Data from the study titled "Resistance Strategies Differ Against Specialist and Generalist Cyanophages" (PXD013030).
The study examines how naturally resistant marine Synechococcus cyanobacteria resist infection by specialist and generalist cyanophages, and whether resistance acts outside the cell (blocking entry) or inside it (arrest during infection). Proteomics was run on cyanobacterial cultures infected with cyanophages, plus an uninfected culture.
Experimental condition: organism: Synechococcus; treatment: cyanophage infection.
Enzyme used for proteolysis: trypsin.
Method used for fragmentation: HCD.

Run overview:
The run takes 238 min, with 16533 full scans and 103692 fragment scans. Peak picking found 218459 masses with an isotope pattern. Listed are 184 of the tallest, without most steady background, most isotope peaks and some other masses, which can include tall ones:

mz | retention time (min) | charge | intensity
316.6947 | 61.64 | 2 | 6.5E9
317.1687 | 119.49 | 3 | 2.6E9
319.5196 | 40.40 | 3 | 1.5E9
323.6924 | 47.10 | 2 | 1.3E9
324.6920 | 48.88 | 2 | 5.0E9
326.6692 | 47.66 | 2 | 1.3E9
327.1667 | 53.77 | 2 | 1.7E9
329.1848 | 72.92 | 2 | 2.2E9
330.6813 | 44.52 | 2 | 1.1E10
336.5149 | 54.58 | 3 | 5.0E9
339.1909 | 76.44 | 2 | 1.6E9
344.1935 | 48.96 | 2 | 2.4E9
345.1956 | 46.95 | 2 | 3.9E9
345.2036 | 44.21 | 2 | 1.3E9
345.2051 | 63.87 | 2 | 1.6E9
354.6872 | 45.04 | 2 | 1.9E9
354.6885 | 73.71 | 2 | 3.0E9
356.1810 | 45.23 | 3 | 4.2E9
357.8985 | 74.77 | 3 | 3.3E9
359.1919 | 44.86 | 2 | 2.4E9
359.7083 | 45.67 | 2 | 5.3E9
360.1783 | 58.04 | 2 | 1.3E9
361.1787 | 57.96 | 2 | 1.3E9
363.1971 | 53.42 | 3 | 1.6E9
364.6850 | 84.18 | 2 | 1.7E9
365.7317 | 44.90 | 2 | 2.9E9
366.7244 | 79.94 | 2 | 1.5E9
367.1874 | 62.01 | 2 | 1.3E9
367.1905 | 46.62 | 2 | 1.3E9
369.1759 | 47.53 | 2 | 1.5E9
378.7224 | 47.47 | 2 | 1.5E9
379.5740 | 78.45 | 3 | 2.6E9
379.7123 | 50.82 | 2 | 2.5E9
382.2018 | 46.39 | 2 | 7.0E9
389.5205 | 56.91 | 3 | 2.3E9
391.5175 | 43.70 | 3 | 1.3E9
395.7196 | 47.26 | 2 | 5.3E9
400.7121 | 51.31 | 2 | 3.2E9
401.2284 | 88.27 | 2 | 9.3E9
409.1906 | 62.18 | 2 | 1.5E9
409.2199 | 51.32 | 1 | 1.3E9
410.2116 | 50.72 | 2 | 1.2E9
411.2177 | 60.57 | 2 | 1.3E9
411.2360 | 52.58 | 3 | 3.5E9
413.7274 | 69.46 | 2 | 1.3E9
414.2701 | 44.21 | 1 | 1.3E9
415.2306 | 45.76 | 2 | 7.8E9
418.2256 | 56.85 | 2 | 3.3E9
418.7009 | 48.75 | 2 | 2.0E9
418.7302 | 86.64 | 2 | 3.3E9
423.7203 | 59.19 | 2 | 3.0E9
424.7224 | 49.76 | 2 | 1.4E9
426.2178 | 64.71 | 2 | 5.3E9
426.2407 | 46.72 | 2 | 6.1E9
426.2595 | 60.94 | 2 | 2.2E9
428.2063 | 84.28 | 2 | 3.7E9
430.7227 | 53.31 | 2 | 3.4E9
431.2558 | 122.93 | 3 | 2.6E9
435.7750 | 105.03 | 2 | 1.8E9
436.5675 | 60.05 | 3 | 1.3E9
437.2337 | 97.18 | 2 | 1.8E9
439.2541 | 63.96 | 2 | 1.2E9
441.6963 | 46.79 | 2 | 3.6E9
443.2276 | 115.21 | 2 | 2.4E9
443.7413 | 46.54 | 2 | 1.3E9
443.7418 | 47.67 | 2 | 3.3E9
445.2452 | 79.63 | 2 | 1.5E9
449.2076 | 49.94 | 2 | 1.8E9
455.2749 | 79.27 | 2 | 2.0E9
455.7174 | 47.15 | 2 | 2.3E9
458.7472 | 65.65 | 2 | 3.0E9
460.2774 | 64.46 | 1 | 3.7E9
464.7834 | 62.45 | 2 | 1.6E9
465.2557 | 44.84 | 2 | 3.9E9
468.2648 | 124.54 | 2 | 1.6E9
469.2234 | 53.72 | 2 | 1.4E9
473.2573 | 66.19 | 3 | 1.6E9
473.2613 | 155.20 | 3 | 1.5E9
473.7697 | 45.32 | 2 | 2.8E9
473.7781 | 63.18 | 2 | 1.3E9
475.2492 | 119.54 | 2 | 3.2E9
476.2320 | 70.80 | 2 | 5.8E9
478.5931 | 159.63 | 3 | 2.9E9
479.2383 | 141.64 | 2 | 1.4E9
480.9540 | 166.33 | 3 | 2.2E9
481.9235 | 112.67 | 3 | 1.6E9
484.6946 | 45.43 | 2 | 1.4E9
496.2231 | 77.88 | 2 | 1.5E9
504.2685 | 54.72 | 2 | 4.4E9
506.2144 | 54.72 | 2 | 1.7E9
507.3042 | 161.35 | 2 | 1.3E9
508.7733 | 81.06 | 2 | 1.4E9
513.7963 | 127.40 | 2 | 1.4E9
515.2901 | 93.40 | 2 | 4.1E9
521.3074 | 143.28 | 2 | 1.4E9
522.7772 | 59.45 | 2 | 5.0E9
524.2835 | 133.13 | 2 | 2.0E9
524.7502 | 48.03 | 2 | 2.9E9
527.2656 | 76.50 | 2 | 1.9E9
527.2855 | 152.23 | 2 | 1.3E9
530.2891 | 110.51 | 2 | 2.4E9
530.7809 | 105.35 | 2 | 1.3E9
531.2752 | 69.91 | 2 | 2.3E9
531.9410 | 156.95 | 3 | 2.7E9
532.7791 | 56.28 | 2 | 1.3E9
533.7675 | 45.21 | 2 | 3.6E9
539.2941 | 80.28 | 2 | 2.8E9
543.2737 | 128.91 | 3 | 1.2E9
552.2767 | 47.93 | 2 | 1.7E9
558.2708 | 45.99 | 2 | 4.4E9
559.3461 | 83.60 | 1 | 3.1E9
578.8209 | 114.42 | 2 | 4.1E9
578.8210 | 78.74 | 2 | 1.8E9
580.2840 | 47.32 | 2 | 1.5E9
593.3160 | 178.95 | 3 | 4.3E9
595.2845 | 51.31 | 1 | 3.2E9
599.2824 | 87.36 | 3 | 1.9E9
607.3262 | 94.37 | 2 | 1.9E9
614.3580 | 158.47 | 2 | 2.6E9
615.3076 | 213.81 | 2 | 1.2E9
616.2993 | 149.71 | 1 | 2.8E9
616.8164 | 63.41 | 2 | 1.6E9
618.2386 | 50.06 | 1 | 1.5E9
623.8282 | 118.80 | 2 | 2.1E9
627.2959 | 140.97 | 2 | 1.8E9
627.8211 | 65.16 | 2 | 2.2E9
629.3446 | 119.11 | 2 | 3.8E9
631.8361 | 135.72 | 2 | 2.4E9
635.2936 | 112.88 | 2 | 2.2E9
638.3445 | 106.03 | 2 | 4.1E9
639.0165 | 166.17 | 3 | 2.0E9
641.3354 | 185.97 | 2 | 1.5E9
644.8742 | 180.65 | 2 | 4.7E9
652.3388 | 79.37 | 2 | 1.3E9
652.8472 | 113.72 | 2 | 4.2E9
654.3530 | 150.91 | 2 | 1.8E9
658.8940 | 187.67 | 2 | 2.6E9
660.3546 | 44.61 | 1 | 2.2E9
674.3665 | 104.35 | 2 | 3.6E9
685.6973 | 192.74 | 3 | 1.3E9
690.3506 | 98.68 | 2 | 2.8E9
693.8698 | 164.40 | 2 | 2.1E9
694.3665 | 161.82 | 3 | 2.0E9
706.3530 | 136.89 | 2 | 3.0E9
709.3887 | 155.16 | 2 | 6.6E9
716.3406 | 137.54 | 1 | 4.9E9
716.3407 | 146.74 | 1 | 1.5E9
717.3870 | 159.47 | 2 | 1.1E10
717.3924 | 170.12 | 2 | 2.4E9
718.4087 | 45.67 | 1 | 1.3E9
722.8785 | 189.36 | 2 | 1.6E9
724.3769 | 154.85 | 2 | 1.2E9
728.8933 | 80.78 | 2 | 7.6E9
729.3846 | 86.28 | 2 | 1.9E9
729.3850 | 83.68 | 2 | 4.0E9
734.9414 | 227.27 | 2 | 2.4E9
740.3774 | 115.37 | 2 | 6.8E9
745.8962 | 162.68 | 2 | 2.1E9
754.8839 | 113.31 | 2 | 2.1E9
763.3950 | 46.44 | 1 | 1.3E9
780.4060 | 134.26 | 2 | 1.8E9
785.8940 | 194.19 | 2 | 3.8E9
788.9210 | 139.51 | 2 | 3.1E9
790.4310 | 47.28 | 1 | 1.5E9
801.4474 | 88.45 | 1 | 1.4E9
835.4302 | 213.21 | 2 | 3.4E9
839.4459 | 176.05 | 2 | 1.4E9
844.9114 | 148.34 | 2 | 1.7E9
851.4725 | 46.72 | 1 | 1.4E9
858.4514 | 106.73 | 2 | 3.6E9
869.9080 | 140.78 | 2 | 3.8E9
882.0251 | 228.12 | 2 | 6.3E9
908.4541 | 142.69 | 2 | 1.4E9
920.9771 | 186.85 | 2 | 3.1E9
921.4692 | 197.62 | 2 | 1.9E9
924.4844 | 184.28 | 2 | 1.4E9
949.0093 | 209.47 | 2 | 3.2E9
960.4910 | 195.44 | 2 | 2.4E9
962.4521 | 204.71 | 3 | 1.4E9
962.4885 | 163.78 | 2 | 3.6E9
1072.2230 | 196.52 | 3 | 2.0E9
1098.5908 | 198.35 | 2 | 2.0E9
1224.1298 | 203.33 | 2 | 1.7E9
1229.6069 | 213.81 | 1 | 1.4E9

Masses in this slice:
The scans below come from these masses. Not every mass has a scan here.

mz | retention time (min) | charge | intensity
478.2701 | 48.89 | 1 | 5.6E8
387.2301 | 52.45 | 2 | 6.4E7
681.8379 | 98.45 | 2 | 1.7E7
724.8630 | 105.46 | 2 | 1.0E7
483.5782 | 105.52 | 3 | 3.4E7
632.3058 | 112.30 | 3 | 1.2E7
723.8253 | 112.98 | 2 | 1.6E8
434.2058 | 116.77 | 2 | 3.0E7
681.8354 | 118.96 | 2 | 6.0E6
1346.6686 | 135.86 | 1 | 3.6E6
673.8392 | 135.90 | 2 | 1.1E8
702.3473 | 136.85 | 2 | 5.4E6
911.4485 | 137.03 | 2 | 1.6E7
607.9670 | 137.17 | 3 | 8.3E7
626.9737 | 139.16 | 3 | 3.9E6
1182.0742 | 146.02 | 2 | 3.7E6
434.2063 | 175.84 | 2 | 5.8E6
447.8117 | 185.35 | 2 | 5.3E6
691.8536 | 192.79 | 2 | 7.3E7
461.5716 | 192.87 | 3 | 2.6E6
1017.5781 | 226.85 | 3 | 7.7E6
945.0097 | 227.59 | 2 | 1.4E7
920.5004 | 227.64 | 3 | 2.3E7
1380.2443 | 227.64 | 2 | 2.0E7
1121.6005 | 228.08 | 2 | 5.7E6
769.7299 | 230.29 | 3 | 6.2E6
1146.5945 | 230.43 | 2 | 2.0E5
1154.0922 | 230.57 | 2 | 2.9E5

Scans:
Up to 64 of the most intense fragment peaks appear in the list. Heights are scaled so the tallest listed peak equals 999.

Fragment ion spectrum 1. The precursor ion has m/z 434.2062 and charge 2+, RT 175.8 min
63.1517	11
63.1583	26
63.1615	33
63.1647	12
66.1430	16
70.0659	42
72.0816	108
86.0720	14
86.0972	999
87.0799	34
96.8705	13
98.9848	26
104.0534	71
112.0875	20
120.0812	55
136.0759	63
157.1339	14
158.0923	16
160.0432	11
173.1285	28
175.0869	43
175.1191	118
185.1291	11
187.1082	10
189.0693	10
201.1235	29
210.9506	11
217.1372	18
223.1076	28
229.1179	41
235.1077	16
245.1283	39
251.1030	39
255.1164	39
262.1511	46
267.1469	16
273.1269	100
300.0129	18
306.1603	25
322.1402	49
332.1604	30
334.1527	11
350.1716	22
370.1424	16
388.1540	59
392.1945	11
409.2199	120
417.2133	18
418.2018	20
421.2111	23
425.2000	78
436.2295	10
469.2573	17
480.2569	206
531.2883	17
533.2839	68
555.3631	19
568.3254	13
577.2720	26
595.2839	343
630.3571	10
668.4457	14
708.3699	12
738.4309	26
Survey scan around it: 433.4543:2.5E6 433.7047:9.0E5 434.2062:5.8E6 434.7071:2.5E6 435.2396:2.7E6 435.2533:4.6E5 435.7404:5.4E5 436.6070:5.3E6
Annotated peaks:
y1 +R	175.12
y2 +S	262.15
y3 +F	409.22
y5 +EG	595.28
b2 +[Acetyl]-MV	273.13
y1-NH3	158.09
y3-NH3	392.19
y5-H2O	577.27
b2-H2O	255.12
parent-H2O++	425.20
V immonium	72.08
M immonium	104.05
R-NH3 immonium	112.09
F immonium	120.08
Proposed peptides:
1. [Acetyl]-MVEGFSR | 95%

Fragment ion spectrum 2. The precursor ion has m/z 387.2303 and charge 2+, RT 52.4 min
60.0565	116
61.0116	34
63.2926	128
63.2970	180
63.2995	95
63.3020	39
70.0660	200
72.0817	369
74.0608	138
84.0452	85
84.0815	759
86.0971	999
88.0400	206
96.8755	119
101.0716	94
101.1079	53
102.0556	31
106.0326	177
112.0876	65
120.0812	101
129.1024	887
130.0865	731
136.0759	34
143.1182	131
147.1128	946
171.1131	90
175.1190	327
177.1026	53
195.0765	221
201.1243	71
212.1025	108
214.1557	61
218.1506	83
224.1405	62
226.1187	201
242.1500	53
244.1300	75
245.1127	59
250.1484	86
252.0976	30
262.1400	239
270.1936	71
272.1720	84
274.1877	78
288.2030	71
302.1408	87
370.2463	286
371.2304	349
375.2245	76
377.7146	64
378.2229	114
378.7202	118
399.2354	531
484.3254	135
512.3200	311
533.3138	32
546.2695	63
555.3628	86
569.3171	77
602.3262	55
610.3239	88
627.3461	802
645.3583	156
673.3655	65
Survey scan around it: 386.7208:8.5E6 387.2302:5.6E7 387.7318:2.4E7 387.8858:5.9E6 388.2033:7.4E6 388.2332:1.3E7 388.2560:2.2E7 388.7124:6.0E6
Annotated peaks:
y1 +K	147.11
y2 +D	262.14
y6	645.36
b5	512.32
b6 +D	627.35
y1-H2O	129.10
y1-NH3	130.09
y2-H2O	244.13
y2-NH3	245.11
b6-NH3	610.32
a1	101.11
a5	484.33
parent-H2O++	378.22
parent-NH3++	378.72
Q-NH3 immonium	84.05
K-NH3 immonium	84.08
L/I immonium	86.10
D immonium	88.04
Q immonium	101.07
Proposed peptides:
1. KAQLADK | 45%
2. something unlisted | 55%

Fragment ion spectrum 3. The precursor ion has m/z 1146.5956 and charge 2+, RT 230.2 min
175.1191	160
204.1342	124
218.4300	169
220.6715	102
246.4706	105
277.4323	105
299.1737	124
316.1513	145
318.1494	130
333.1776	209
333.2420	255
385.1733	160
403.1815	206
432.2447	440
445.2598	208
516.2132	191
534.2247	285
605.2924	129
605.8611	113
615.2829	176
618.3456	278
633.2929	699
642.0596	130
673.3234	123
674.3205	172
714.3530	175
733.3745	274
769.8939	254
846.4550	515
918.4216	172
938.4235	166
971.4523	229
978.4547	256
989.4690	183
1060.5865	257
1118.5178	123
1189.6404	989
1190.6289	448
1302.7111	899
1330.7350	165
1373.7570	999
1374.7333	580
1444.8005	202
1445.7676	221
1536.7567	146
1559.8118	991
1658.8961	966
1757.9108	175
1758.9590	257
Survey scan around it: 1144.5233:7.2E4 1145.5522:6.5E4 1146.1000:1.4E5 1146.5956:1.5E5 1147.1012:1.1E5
Annotated peaks:
y2 +GK	204.13
y3 +E	333.18
y4 +V	432.24
y6 +SV	618.35
y7 +D	733.37
y8 +I	846.46
y10 +TI	1060.59
y11 +E	1189.64
y12 +I	1302.71
y13 +A	1373.76
y14 +A	1444.80
y15 +D	1559.81
y16 +V	1658.90
b3 +TDV	316.15
b4 +S	403.18
b5 +M	534.22
b6 +V	633.29
b9 +VDA	918.42
b10 +A	989.47
b4-H2O	385.17
b5-H2O	516.21
b6-H2O	615.28
b7-H2O	714.35
b10-H2O	971.45
internal VSM	318.15
Proposed peptides:
1. TDVSMVVDAAIETIIDSVVEGK selected as M+1 | 99%

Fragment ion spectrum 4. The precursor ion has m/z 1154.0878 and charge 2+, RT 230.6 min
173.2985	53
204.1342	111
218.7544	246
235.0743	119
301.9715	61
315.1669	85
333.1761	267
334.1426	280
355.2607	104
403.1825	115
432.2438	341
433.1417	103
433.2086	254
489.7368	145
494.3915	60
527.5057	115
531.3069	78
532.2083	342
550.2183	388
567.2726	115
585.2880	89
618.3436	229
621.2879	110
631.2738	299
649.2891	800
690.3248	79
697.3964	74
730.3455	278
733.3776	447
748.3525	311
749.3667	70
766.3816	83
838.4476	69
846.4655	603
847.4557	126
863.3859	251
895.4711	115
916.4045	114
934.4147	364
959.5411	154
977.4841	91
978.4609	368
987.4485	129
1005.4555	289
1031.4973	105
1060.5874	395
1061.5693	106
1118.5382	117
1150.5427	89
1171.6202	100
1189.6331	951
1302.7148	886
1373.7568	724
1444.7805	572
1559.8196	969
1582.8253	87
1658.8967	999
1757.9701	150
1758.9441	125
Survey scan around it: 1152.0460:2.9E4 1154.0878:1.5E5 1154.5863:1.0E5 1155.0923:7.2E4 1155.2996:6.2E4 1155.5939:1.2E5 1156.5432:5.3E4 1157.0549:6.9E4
Annotated peaks:
y2 +GK	204.13
y3 +E	333.18
y4 +V	432.24
y5 +V	531.31
y6 +S	618.34
y7 +D	733.38
y8 +I	846.47
y9 +I	959.54
y10 +T	1060.59
y11 +E	1189.63
y12 +I	1302.71
y13 +A	1373.76
y14 +A	1444.78
y15 +D	1559.82
y16 +V	1658.90
y17 +V	1757.97
b4	403.18
b5 +M[Oxidation]	550.22
b6 +V	649.29
b7 +V	748.35
b8 +D	863.39
b9 +A	934.41
b10 +A	1005.46
b11 +I	1118.54
y3-H2O	315.17
y11-H2O	1171.62
b5-H2O	532.21
b6-CH4SO	585.29
b6-H2O	631.27
b7-H2O	730.35
b9-H2O	916.40
b10-H2O	987.45
a6	621.29
internal SM[Oxidation]	235.07
internal VSM[Oxidation]	334.14
internal VSM[Oxidation]V	433.21
Proposed peptides:
1. TDVSM[Oxidation]VVDAAIETIIDSVVEGK | 99%

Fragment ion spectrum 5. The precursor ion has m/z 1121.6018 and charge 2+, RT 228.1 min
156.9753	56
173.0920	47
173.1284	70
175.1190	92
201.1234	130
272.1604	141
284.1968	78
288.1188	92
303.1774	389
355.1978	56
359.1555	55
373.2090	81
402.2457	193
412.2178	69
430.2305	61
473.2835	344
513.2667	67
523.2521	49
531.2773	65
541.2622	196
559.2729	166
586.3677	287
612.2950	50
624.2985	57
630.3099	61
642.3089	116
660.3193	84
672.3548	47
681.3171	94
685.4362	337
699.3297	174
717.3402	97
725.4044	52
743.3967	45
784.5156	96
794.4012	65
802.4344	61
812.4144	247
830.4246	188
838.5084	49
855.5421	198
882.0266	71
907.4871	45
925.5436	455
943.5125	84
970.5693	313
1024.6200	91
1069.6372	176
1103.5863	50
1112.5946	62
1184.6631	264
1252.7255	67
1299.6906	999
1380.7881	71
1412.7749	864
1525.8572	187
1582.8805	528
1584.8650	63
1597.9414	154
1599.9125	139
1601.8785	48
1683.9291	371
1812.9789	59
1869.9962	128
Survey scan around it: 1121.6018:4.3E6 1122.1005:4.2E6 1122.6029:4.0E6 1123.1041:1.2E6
Annotated peaks:
y1 +R	175.12
y3 +GA	303.18
y4 +V	402.25
y5 +A	473.28
y6 +L	586.37
y7 +V	685.44
y9 +AV	855.54
y10 +D	970.57
y11 +V	1069.64
y12 +D	1184.66
y13 +D	1299.69
y14 +I	1412.77
y15 +L	1525.86
y16 +G	1582.88
y17 +T	1683.93
y18 +E	1812.98
y19 +G	1870.00
b2 +SL	201.12
b3 +A	272.16
b4 +T	373.21
b5 +G	430.23
b6 +E	559.27
b7 +T	660.32
b8 +G	717.34
b9 +L	830.42
b10 +I	943.51
y9-NH3	838.51
b4-H2O	355.20
b5-H2O	412.22
b6-H2O	541.26
b7-H2O	642.31
b8-H2O	699.33
b9-H2O	812.41
a2	173.13
a6	531.28
a9	802.43
parent-H2O++	1112.59
internal AT	173.09
internal GLI	284.20
internal TGE	288.12
internal ATGE	359.16
Proposed peptides:
1. SLATGETGLIDDVDAVVLAVGAR | 99%

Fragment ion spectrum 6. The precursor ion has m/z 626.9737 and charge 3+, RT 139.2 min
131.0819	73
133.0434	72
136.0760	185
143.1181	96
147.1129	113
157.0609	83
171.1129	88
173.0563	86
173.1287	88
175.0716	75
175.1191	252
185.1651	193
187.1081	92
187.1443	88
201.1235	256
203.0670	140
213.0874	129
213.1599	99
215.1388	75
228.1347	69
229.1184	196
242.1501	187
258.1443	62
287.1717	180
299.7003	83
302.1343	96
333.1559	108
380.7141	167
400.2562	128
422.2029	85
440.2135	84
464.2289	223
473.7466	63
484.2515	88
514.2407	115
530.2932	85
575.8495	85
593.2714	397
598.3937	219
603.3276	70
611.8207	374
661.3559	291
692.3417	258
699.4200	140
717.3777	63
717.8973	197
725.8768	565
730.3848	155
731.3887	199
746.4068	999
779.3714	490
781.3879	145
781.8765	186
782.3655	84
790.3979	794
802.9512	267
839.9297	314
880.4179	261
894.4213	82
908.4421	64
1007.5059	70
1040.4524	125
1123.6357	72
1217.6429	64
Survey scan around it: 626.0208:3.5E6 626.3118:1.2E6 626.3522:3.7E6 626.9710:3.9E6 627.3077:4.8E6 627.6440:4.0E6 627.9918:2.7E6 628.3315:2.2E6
Annotated peaks:
y1 +R	175.12
y4 +SAM	464.23
y5 +E	593.27
y6 +V	692.34
y7 +S	779.37
y8 +T	880.42
y9 +C[Carbamidomethyl]	1040.45
b2 +[Carbamidomethyl]-TK	287.17
b3 +L	400.26
a1	131.08
internal PDLN	440.21
C(cam) immonium	133.04
Proposed peptides:
1. [Carbamidomethyl]-TKLPDLNC[Carbamidomethyl]TSVESAMR | 35%
2. TK[Carbamidomethyl]LPDLNC[Carbamidomethyl]TSVESAMR | 35%
3. something unlisted | 30%
These differ only in where the modification sits.

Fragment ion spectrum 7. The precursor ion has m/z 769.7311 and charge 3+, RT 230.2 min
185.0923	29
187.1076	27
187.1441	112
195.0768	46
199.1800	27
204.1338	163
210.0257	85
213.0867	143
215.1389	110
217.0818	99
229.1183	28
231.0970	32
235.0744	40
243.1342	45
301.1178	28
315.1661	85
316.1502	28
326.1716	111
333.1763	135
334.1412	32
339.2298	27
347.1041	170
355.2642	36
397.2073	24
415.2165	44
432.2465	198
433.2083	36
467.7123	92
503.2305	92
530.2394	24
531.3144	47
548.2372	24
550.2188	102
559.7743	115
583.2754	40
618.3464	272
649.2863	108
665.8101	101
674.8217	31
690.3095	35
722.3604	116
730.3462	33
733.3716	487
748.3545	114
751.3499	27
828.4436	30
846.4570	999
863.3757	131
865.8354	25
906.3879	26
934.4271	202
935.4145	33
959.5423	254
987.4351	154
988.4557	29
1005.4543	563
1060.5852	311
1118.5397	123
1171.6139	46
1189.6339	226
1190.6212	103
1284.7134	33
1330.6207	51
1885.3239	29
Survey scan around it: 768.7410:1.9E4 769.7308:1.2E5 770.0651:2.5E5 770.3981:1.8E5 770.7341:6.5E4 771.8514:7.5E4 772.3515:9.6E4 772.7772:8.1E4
Same neutral mass as scan 4, in a different charge state and at about the same time. Recurring here: that scan's y4, y5, y6, y7, y8, y9, y10 and y11.
Annotated peaks:
y2 +GK	204.13
y3 +E	333.18
y4 +V	432.25
y5 +V	531.31
y6 +S	618.35
y7 +D	733.37
y8 +I	846.46
y9 +I	959.54
y10 +T	1060.59
y11 +E	1189.63
b2 +TD	217.08
b3 +V	316.15
b5 +SM[Oxidation]	550.22
b6 +V	649.29
b7 +V	748.35
b8 +D	863.38
b9 +A	934.43
b10 +A	1005.45
b11 +I	1118.54
y2-NH3	187.11
y3-H2O	315.17
y4-NH3	415.22
y8-H2O	828.44
y11-H2O	1171.61
y12-H2O	1284.71
b7-H2O	730.35
b13-H2O	1330.62
internal TI-CO	187.14
internal ET-H2O	213.09
internal TI	215.14
internal ID	229.12
internal ET	231.10
internal SM[Oxidation]	235.07
internal IE	243.13
internal VSM[Oxidation]	334.14
internal VSM[Oxidation]V	433.21
Proposed peptides:
1. TDVSM[Oxidation]VVDAAIETIIDSVVEGK | 99%

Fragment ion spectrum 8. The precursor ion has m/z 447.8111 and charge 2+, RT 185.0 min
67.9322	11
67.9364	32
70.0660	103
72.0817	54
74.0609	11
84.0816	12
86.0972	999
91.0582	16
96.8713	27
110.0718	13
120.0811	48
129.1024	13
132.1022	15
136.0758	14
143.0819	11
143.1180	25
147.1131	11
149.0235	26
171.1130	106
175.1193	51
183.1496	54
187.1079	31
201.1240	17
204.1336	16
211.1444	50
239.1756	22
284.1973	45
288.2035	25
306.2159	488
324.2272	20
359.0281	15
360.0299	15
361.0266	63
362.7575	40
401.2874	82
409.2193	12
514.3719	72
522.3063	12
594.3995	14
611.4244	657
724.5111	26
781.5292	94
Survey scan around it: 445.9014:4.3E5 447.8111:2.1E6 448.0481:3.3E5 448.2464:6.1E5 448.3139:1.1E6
Annotated peaks:
y1 +R	175.12
y2 +I	288.20
y3 +L	401.29
y4 +L	514.37
y5 +P	611.42
y5++	306.22
y6 +L	724.51
y6++	362.76
y7 +G	781.53
b2 +LG	171.11
b3 +L	284.20
y5-NH3	594.40
a2	143.12
internal LP-CO	183.15
internal LP	211.14
internal LPL	324.23
P immonium	70.07
L/I immonium	86.10
Proposed peptides:
1. LGLPLLIR | 90%
2. IGLPLLLR | 10%
I/L variants: identical fragment masses.

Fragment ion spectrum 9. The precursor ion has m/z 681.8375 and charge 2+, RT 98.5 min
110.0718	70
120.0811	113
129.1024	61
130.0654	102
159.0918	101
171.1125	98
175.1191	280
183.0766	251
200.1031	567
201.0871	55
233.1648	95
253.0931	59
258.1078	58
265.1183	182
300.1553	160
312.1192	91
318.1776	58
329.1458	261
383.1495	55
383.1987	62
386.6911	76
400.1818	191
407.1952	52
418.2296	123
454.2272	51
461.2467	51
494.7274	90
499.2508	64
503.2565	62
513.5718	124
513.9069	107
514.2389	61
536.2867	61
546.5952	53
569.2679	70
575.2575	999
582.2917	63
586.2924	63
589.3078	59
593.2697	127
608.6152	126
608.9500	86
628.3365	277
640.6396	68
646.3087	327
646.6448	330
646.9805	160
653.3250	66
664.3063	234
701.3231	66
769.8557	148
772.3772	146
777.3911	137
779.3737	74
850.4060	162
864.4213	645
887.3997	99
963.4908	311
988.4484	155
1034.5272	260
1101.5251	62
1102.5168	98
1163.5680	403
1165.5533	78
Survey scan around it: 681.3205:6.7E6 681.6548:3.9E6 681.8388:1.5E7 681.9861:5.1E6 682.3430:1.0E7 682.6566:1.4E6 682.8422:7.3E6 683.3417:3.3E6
Annotated peaks:
y1 +R	175.12
y4 +W[Oxidation]TD	593.27
y5 +A	664.31
y6 +L	777.39
y7 +S	864.42
y8 +V	963.49
y9 +A	1034.53
y10 +E	1163.57
y10++	582.29
b2 +AQ	200.10
b3 +E	329.15
b4 +A	400.18
b5 +V	499.25
y4-H2O	575.26
b2-NH3	183.08
b3-NH3	312.12
internal AV	171.11
internal EA	201.09
internal QE	258.11
internal EAV	300.16
W immonium	159.09
Proposed peptides:
1. AQEAVSLAW[Oxidation]TDR | 65%
2. something unlisted | 35%

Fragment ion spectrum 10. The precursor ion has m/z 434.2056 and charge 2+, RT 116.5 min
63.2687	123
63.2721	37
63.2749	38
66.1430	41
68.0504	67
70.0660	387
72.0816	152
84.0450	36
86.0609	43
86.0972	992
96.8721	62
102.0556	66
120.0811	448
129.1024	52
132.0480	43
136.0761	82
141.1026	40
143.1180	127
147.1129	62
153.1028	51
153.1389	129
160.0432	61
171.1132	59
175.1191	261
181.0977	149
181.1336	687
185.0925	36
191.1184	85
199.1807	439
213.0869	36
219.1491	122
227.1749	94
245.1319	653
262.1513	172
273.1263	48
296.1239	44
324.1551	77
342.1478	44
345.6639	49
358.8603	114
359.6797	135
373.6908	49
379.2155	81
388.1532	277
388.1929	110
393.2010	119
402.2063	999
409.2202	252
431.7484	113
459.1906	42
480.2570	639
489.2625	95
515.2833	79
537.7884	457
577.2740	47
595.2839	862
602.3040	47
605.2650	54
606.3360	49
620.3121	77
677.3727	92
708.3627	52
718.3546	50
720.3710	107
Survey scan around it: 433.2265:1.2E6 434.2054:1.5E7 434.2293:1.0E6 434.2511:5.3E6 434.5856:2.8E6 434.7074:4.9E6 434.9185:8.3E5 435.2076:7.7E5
The same precursor as scan 1, but 59 min earlier. The peaks in common include scan 1's b2, y1, y2, y3 and y5.
Annotated peaks:
y1 +R	175.12
y2 +S	262.15
y3 +F	409.22
y5 +EG	595.28
b2 +[Acetyl]-MV	273.13
b4 +EG	459.19
y5-H2O	577.27
a2	245.13
V immonium	72.08
E-H2O immonium	84.05
E immonium	102.06
F immonium	120.08
Proposed peptides:
1. [Acetyl]-MVEGFSR | 90%

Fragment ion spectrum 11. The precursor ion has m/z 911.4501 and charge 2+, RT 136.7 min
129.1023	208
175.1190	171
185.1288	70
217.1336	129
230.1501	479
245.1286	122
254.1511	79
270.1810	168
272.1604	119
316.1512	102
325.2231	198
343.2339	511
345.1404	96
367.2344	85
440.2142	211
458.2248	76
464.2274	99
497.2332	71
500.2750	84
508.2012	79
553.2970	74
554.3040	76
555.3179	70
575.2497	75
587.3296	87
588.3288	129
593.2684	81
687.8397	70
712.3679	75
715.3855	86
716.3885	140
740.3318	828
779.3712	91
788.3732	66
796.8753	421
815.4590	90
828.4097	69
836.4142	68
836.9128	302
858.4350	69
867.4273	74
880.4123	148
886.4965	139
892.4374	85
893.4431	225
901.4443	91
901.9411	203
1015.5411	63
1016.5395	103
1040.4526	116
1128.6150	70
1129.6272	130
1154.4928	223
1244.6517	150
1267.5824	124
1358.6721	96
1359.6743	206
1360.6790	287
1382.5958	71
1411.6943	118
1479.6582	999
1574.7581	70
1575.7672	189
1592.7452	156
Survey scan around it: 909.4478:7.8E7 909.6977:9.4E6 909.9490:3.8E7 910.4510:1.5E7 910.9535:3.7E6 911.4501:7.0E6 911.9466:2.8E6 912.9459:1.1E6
Annotated peaks:
y1 +R	175.12
y4 +SAM	464.23
y5 +E	593.27
y7 +SV	779.37
y8 +T	880.41
y9 +C[Carbamidomethyl]	1040.45
y10 +N	1154.49
y11 +L	1267.58
y12 +D	1382.60
y13 +P	1479.66
y13++	740.33
y14 +L	1592.75
y14++	796.88
b2 +TK	230.15
b3 +L	343.23
b5 +PD	555.32
b12	1358.67
y14-NH3++	788.37
b3-H2O	325.22
internal SVE	316.15
internal PDLN	440.21
Proposed peptides:
1. TKLPDLNC[Carbamidomethyl]TSVESAMR | 99%

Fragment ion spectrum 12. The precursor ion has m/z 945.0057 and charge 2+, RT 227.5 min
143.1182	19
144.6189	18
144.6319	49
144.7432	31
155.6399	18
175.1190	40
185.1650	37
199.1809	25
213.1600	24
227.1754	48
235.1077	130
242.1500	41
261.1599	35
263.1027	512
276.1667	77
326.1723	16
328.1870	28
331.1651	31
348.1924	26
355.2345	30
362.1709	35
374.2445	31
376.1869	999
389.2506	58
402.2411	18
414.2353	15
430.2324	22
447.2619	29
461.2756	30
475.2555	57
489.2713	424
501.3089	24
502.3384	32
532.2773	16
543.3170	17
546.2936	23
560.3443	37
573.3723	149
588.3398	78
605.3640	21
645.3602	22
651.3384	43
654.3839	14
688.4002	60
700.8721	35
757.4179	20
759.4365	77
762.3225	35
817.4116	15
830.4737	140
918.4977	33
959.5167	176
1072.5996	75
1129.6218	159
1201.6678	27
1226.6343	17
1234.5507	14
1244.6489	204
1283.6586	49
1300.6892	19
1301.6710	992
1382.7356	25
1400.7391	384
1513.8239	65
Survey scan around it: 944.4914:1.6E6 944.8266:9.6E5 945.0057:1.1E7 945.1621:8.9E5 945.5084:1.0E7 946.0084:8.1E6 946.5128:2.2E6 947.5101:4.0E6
Annotated peaks:
y1 +R	175.12
y2 +T	276.17
y3 +I	389.25
y4 +L	502.34
y5 +A	573.37
y6 +D	688.40
y7 +A	759.44
y8 +A	830.47
y9 +E	959.52
y10 +L	1072.60
y11 +G	1129.62
y12 +N[Deamidated]	1244.65
y13 +G	1301.67
y13++	651.34
y14 +V	1400.74
y14++	700.87
y15 +L	1513.82
y15++	757.42
b2 +DF	263.10
b3 +L	376.19
b4 +L	489.27
b5 +V	588.34
b6 +G	645.36
b8 +N[Deamidated]G	817.41
y12-H2O	1226.63
y13-H2O	1283.66
y14-H2O	1382.74
a2	235.11
a3	348.19
a4	461.28
a5	560.34
internal LV-CO	185.17
internal LL-CO	199.18
internal LV	213.16
internal LL	227.18
internal FL	261.16
internal FLL	374.24
Proposed peptides:
1. DFLLVGN[Deamidated]GLEAADALITR | 99%

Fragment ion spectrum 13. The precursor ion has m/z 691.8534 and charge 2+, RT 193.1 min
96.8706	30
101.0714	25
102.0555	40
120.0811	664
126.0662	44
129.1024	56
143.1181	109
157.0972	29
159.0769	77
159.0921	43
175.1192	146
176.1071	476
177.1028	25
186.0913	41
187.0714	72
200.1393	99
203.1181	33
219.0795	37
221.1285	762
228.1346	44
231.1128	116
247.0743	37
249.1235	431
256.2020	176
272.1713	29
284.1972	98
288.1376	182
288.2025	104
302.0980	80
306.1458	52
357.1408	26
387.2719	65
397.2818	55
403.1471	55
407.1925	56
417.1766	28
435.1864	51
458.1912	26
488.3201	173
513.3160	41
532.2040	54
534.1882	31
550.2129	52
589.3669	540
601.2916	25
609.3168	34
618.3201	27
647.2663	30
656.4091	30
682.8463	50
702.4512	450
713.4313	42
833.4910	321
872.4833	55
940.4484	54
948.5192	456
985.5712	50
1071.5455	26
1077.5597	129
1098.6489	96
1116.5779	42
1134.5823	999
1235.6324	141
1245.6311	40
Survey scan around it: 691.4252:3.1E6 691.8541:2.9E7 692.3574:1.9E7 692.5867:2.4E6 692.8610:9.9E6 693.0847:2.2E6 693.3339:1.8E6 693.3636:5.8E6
Annotated peaks:
y1 +R	175.12
y2 +L	288.20
y3 +V	387.27
y4 +T	488.32
y5 +T	589.37
y6 +L	702.45
y7 +M	833.49
y8 +D	948.52
y9 +E	1077.56
y10 +G	1134.58
y11 +T	1235.63
y11++	618.32
b2 +FT	249.12
b3 +G	306.15
b4 +E	435.19
b5 +D	550.21
y10-H2O	1116.58
y11-H2O++	609.32
b2-H2O	231.11
b3-H2O	288.14
b4-H2O	417.18
b5-H2O	532.20
a2	221.13
a4	407.19
parent-H2O++	682.85
internal TG	159.08
internal GE	187.07
internal DM-CO	219.08
internal DM	247.07
internal GED	302.10
internal TGED	403.15
E immonium	102.06
F immonium	120.08
Proposed peptides:
1. FTGEDMLTTVLR | 99%

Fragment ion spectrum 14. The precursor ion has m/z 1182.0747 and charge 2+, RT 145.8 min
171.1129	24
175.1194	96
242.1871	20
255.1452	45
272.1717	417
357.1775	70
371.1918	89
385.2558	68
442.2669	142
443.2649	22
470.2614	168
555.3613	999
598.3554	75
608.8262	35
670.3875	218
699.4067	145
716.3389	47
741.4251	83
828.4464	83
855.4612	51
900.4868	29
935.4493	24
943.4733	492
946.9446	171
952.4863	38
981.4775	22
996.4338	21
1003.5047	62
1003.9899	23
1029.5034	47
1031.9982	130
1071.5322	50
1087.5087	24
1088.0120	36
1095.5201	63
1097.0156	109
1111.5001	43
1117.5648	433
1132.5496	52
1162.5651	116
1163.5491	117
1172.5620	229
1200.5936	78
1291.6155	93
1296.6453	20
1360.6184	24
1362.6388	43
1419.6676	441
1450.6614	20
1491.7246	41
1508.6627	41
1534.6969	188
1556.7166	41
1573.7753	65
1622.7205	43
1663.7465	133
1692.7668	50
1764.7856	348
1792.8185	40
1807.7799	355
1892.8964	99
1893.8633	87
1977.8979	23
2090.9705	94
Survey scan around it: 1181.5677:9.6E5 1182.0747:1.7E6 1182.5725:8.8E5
Annotated peaks:
y1 +R	175.12
y2 +P	272.17
y3 +I	385.26
y5 +GL	555.36
y6 +N[Deamidated]	670.39
y7 +A	741.43
y8 +N	855.46
y10 +C[Carbamidomethyl]F	1162.57
y11 +E	1291.62
y12 +A	1362.64
y13 +G	1419.67
y14 +D	1534.70
y15 +E	1663.75
y16 +T	1764.79
y17 +K	1892.90
y17++	946.94
y19++ +GL	1032.00
b2 +VA	171.11
b4 +EG	357.18
b5 +L	470.26
b6 +K	598.36
b7 +T	699.41
b8 +E	828.45
b9 +D	943.47
b11 +GA	1071.53
b16	1692.77
b17 +N[Deamidated]	1807.78
b19 +GL	1977.90
b20 +I	2090.97
y2-NH3	255.15
y20-H2O++	1087.51
y20-NH3++	1088.01
a5	442.27
parent-H2O++	1172.56
internal LK	242.19
internal AEGL	371.19
Proposed peptides:
1. VAEGLKTEDGAEC[Carbamidomethyl]FNAN[Deamidated]GLIPR selected as M+1 | 90%

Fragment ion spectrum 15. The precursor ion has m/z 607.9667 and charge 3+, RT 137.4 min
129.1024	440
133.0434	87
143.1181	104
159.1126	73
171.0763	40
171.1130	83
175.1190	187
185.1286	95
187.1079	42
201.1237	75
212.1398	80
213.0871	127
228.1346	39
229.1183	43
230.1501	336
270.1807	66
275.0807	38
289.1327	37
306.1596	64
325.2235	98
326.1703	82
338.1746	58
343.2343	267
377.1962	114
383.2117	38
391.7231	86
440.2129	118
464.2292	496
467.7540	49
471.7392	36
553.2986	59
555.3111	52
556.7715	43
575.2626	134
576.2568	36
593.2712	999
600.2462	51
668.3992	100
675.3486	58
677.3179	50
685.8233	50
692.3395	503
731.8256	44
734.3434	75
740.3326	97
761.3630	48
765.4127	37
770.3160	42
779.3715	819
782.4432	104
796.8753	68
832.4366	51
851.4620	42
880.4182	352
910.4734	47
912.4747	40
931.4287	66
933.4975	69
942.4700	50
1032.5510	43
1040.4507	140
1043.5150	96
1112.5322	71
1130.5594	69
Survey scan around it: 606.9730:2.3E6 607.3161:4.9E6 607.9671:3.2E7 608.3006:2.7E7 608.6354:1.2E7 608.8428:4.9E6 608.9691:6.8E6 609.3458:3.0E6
The same neutral mass as scan 11, at another charge. The peaks in common include scan 11's y1, y4, y5, y7, y8, y9, y13++ and y14++.
Annotated peaks:
y1 +R	175.12
y2 +M	306.16
y3 +A	377.20
y4 +S	464.23
y5 +E	593.27
y6 +V	692.34
y7 +S	779.37
y8 +T	880.42
y9 +C[Carbamidomethyl]	1040.45
y13++	740.33
y14++ +L	796.88
b2 +TK	230.15
b3 +L	343.23
b5 +PD	555.31
b6 +L	668.40
b7 +N	782.44
b7++	391.72
b8 +C[Carbamidomethyl]	942.47
b8++	471.74
b9 +T	1043.52
b10 +S	1130.56
y2-NH3	289.13
y5-H2O	575.26
y7-H2O	761.36
y13-NH3++	731.83
b2-H2O	212.14
b3-H2O	325.22
b7-NH3	765.41
b7-NH3++	383.21
b10-H2O	1112.53
b10-H2O++	556.77
internal SV-CO	159.11
internal SV	187.11
internal DL-CO	201.12
internal PD	213.09
internal LN	228.13
internal DL	229.12
internal NC[Carbamidomethyl]	275.08
internal LPD	326.17
internal PDLN	440.21
internal PDLNC[Carbamidomethyl]	600.25
C(cam) immonium	133.04
Proposed peptides:
1. TKLPDLNC[Carbamidomethyl]TSVESAMR | 98%

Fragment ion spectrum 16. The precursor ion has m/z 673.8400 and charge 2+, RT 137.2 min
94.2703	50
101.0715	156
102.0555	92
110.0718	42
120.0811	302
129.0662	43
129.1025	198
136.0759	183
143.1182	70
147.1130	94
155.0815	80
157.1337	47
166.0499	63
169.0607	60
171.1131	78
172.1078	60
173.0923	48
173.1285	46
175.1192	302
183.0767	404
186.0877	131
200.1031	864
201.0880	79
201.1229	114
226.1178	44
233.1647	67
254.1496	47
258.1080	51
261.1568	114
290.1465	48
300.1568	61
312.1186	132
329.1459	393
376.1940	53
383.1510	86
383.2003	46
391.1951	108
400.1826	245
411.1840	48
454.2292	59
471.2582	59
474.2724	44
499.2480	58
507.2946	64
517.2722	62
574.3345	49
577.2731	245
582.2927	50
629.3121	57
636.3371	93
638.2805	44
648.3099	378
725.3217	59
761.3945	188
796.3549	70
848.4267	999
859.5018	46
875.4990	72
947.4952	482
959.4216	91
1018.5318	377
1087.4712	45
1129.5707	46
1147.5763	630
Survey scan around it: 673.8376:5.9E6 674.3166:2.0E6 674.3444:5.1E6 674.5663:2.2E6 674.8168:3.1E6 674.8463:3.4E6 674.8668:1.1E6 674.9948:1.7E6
Annotated peaks:
y1 +R	175.12
y2 +D	290.15
y3 +T	391.20
y4 +W	577.27
y5 +A	648.31
y6 +L	761.39
y7 +S	848.43
y8 +V	947.50
y9 +A	1018.53
y10 +E	1147.58
b2 +AQ	200.10
b3 +E	329.15
b4 +A	400.18
b5 +V	499.25
y10-H2O	1129.57
y11-H2O++	629.31
b2-NH3	183.08
b3-NH3	312.12
a2	172.11
a5	471.26
internal AV-CO	143.12
internal AV	171.11
internal EA-CO	173.09
internal SL-CO	173.13
internal EA	201.09
internal SL	201.12
internal QE	258.11
internal EAV	300.16
Q immonium	101.07
E immonium	102.06
Proposed peptides:
1. AQEAVSLAWTDR | 99%

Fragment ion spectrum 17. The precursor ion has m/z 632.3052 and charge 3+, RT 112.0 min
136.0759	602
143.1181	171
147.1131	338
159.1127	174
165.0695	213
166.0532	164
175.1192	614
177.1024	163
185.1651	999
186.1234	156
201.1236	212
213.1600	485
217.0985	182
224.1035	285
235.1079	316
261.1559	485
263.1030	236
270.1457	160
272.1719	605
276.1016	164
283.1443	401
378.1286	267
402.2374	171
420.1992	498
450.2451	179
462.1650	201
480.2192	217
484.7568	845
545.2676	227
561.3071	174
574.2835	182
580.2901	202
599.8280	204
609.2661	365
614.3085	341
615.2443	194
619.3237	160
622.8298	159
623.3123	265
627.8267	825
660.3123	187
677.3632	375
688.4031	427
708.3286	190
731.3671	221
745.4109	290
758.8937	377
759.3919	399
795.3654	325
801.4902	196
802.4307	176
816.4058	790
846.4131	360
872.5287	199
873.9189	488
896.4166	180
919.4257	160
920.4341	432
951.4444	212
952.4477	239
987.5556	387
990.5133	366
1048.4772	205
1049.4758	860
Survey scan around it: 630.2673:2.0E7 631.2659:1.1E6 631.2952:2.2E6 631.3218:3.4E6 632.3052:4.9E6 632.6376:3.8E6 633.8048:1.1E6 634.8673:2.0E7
Annotated peaks:
y1 +R	175.12
y4 +SAM[Oxidation]	480.22
y5 +E	609.27
y6 +V	708.33
y7 +S	795.37
y8 +T	896.42
y5-CH4SO	545.27
y7-CH4SO	731.37
b2-NH3	270.15
Proposed peptides:
1. [Carbamidomethyl]-TKLPDLNC[Carbamidomethyl]TSVESAM[Oxidation]R | 25%
2. TK[Carbamidomethyl]LPDLNC[Carbamidomethyl]TSVESAM[Oxidation]R | 10%
3. something unlisted | 65%
These differ only in where the modification sits.

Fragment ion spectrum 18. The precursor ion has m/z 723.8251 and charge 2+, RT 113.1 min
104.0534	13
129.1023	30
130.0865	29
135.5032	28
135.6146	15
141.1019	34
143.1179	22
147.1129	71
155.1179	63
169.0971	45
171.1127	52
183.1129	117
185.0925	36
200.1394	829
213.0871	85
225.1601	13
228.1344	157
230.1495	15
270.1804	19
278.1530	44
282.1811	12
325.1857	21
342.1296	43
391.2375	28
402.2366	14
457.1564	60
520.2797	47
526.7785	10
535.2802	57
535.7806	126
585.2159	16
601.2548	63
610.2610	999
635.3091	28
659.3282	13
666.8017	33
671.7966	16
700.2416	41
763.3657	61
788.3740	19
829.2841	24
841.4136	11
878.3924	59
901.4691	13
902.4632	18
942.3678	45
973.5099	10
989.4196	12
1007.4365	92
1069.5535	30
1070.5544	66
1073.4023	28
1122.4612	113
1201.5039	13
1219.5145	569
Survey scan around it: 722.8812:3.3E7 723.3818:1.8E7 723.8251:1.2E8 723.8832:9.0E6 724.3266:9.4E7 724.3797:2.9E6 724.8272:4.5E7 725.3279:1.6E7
Annotated peaks: none made
Proposed peptides: unidentified

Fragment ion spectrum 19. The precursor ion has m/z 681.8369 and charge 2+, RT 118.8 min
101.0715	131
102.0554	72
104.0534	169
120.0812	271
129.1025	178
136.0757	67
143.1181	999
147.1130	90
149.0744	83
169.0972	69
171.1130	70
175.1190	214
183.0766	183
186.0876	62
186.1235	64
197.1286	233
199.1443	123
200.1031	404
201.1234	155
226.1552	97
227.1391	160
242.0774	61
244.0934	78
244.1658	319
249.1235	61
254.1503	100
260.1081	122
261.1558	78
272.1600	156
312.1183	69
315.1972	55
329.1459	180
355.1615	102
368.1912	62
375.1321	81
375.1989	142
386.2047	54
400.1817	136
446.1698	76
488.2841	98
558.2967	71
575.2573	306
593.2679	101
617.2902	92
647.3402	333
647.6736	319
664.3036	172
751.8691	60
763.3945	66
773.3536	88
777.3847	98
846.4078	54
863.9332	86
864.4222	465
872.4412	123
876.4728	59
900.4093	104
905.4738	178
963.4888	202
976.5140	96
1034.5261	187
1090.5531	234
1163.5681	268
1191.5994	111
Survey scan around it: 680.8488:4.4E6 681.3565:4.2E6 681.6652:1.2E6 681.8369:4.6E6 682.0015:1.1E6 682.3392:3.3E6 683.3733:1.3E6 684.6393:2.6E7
Relative to scan 16, this peptide measures about 15.99 Da heavier. The peaks in common include scan 16's b2, b3, b4 and y1. Shifted by that mass: that scan's y4 to 593.27, y5 to 664.30, y6 to 777.38, y7 to 864.42, y8 to 963.49.
Annotated peaks:
y1 +R	175.12
y4 +W[Oxidation]TD	593.27
y5 +A	664.30
y6 +L	777.38
y7 +S	864.42
y8 +V	963.49
y9 +A	1034.53
y10 +E	1163.57
b2 +AQ	200.10
b3 +E	329.15
b4 +A	400.18
y4-H2O	575.26
y7-H2O	846.41
b2-NH3	183.08
b3-NH3	312.12
internal SLA-H2O	254.15
internal SLA	272.16
Q immonium	101.07
E immonium	102.06
Proposed peptides:
1. AQEAVSLAW[Oxidation]TDR | 70%
2. something unlisted | 30%

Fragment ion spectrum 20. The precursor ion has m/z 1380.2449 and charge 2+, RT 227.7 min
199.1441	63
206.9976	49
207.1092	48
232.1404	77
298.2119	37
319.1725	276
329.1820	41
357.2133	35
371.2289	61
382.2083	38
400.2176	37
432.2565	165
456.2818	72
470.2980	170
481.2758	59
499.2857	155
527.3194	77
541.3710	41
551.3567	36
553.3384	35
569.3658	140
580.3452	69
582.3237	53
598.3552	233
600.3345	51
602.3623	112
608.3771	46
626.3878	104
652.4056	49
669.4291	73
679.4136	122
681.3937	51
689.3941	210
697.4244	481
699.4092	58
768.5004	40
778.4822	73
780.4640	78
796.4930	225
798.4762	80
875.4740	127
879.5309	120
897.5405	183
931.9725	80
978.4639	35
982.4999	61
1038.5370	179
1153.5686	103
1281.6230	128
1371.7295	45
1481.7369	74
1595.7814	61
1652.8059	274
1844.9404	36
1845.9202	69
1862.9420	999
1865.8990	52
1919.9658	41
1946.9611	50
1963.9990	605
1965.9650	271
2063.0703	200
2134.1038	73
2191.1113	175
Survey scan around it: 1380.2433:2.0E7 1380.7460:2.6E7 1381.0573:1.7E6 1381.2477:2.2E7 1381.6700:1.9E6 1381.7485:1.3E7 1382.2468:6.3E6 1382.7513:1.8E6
Annotated peaks:
y2 +GR	232.14
y3 +S	319.17
y4 +I	432.26
y6 +GL	602.36
y7 +S	689.39
y8 +W	875.47
y9 +Y	1038.54
y10 +D	1153.57
y11 +Q	1281.62
y13 +TV	1481.74
y14 +N	1595.78
y15 +G	1652.81
y17 +PI	1862.94
y17++	931.97
y18 +T	1964.00
y18++	982.50
y19 +V	2063.07
y20 +A	2134.10
y21 +G	2191.11
b2 +VV	199.14
b3 +V	298.21
b5 +TG	456.28
b6 +L	569.37
b7 +G	626.39
b8 +A	697.42
b9 +V	796.49
b10 +T	897.54
y17-H2O	1844.94
y17-NH3	1845.92
y18-NH3	1946.96
b6-H2O	551.36
b7-H2O	608.38
b8-H2O	679.41
b9-H2O	778.48
b10-H2O	879.53
a6	541.37
a8	669.43
a9	768.50
parent-NH3++	1371.73
internal TVQ	329.18
internal VVTG	357.21
internal VTGL	371.23
internal PIGN	382.21
internal PIGNTV	582.32
Proposed peptides:
1. VVVTGLGAVTPIGNTVQDYWSGLISGR | 99%

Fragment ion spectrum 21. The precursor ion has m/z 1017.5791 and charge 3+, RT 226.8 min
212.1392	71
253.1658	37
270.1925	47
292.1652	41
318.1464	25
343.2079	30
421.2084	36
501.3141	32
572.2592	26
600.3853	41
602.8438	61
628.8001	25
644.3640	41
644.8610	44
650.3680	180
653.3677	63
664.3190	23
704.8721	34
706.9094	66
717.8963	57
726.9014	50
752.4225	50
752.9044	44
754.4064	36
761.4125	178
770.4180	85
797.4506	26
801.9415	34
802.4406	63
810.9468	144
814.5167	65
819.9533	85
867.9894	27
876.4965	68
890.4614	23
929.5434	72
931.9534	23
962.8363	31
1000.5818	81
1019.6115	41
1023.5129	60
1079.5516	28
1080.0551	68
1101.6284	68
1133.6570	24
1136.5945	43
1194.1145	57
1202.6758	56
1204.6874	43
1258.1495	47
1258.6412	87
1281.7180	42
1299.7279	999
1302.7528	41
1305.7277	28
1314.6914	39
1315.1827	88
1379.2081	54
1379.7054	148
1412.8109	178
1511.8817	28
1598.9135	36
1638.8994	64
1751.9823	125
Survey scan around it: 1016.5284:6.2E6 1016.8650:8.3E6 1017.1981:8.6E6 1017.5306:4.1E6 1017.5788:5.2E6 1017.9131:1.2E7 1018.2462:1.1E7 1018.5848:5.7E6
Annotated peaks:
y4	501.31
y5 +V	600.39
y7 +TI	814.52
y8 +D	929.54
y9 +A	1000.58
y10 +T	1101.63
y11 +T	1202.68
y12 +P	1299.73
y12++	650.37
y13 +L	1412.81
y13++	706.91
y14 +V	1511.88
y15 +S	1598.91
b2 +IR	270.19
b12	1204.69
b12++	602.84
b13 +T	1305.73
b13++	653.37
b14++ +F	726.90
b15++ +S	770.42
b16 +V	1638.90
b16++	819.95
b17 +L	1751.98
b17++	876.50
y12-H2O	1281.72
b2-NH3	253.17
b13-H2O++	644.36
b13-NH3++	644.86
b14-H2O++	717.90
b15-H2O++	761.41
b16-H2O++	810.95
b17-NH3++	867.99
Proposed peptides:
1. IRPISGQGPINATFSVLPTTADTIVNVLR | 90%

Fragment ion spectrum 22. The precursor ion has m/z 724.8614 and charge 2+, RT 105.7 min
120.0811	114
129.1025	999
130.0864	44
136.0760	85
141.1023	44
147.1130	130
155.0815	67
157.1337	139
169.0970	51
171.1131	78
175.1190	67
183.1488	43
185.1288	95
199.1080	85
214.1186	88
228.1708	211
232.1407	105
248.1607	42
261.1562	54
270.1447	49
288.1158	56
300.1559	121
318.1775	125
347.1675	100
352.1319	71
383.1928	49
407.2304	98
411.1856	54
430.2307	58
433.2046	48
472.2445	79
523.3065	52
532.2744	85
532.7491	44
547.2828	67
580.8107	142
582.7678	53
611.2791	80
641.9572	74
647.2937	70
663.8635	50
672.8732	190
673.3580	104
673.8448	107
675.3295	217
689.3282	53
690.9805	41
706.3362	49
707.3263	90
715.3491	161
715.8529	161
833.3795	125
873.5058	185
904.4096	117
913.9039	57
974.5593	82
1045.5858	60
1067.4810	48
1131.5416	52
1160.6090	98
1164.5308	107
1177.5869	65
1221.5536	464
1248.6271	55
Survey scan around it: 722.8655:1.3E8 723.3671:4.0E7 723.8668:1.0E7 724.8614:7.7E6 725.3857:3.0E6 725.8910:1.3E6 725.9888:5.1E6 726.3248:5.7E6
Annotated peaks:
y1 +K	147.11
y2 +N	261.16
y3 +G	318.18
y4 +D	433.20
y5 +V	532.27
y6 +D	647.29
y7 +W	833.38
y8 +A	904.41
y9 +Y	1067.48
y10 +P	1164.53
y10++	582.77
y11 +G	1221.55
y11++	611.28
y12++ +K	675.33
b2 +VK	228.17
b10	1131.54
y1-H2O	129.10
y1-NH3	130.09
parent-H2O++	715.85
Y immonium	136.08
Proposed peptides:
1. VKGPYAWDVDGNK | 99%

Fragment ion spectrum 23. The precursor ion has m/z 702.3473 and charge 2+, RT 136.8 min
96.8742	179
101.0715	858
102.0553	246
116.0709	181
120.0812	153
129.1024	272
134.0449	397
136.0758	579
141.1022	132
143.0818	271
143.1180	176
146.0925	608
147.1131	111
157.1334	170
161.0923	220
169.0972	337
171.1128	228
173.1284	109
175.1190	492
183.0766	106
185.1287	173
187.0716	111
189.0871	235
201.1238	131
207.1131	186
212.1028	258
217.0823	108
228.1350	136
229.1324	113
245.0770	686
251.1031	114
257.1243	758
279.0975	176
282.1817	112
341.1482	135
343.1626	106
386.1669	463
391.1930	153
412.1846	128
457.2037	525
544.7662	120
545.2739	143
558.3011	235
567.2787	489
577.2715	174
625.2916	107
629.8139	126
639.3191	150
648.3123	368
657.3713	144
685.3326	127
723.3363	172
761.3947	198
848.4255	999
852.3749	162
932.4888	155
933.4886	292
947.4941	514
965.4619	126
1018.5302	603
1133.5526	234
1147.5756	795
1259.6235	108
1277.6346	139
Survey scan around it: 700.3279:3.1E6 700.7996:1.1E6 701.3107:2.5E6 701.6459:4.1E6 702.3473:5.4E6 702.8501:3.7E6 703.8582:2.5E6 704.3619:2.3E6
Compared with scan 16, this peptide measures about 57.01 Da heavier. Recurring here: scan 16's y3, y4, y5, y6, y7, y8, y9 and y10. Shifted by that mass: scan 16's b2 to 257.12, b3 to 386.17, b4 to 457.20.
Annotated peaks:
y1 +R	175.12
y3 +TD	391.19
y4 +W	577.27
y5 +A	648.31
y6 +L	761.39
y7 +S	848.43
y8 +V	947.49
y9 +A	1018.53
y10 +E	1147.58
b2 +[Carbamidomethyl]-AQ	257.12
b3 +E	386.17
b4 +A	457.20
b6-H2O	625.29
a1	101.07
a2	229.13
internal AV-CO	143.12
internal LA-CO	157.13
internal AV	171.11
internal SL-CO	173.13
internal LA	185.13
internal TD-CO	189.09
internal SL	201.12
internal TD	217.08
E immonium	102.06
Proposed peptides:
1. [Carbamidomethyl]-AQEAVSLAWTDR | 75%
2. something unlisted | 25%

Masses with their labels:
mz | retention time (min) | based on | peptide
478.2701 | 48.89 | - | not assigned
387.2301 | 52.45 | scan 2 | KAQLADK (only a guess)
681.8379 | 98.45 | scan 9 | AQEAVSLAW[Oxidation]TDR (uncertain)
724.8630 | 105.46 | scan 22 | VKGPYAWDVDGNK
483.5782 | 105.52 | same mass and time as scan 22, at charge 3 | VKGPYAWDVDGNK
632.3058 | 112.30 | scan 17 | [Carbamidomethyl]-TKLPDLNC[Carbamidomethyl]TSVESAM[Oxidation]R (only a guess)
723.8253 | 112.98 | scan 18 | not assigned
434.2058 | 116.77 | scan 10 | [Acetyl]-MVEGFSR
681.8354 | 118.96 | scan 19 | AQEAVSLAW[Oxidation]TDR (uncertain)
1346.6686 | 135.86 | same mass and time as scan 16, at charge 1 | AQEAVSLAWTDR
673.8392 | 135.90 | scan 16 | AQEAVSLAWTDR
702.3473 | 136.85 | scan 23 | [Carbamidomethyl]-AQEAVSLAWTDR (uncertain)
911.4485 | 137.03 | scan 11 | TKLPDLNC[Carbamidomethyl]TSVESAMR
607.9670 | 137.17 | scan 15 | TKLPDLNC[Carbamidomethyl]TSVESAMR
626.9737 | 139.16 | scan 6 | [Carbamidomethyl]-TKLPDLNC[Carbamidomethyl]TSVESAMR (only a guess)
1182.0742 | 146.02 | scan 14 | VAEGLKTEDGAEC[Carbamidomethyl]FNAN[Deamidated]GLIPR selected as M+1
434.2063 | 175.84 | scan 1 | [Acetyl]-MVEGFSR
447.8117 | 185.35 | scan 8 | LGLPLLIR
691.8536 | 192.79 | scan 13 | FTGEDMLTTVLR
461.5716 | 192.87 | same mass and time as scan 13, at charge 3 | FTGEDMLTTVLR
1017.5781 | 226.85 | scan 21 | IRPISGQGPINATFSVLPTTADTIVNVLR
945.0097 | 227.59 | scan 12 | DFLLVGN[Deamidated]GLEAADALITR
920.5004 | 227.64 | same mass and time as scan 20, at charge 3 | VVVTGLGAVTPIGNTVQDYWSGLISGR
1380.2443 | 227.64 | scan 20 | VVVTGLGAVTPIGNTVQDYWSGLISGR
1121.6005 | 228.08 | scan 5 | SLATGETGLIDDVDAVVLAVGAR
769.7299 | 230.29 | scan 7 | TDVSM[Oxidation]VVDAAIETIIDSVVEGK
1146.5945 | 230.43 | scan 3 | TDVSMVVDAAIETIIDSVVEGK selected as M+1
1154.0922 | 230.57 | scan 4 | TDVSM[Oxidation]VVDAAIETIIDSVVEGK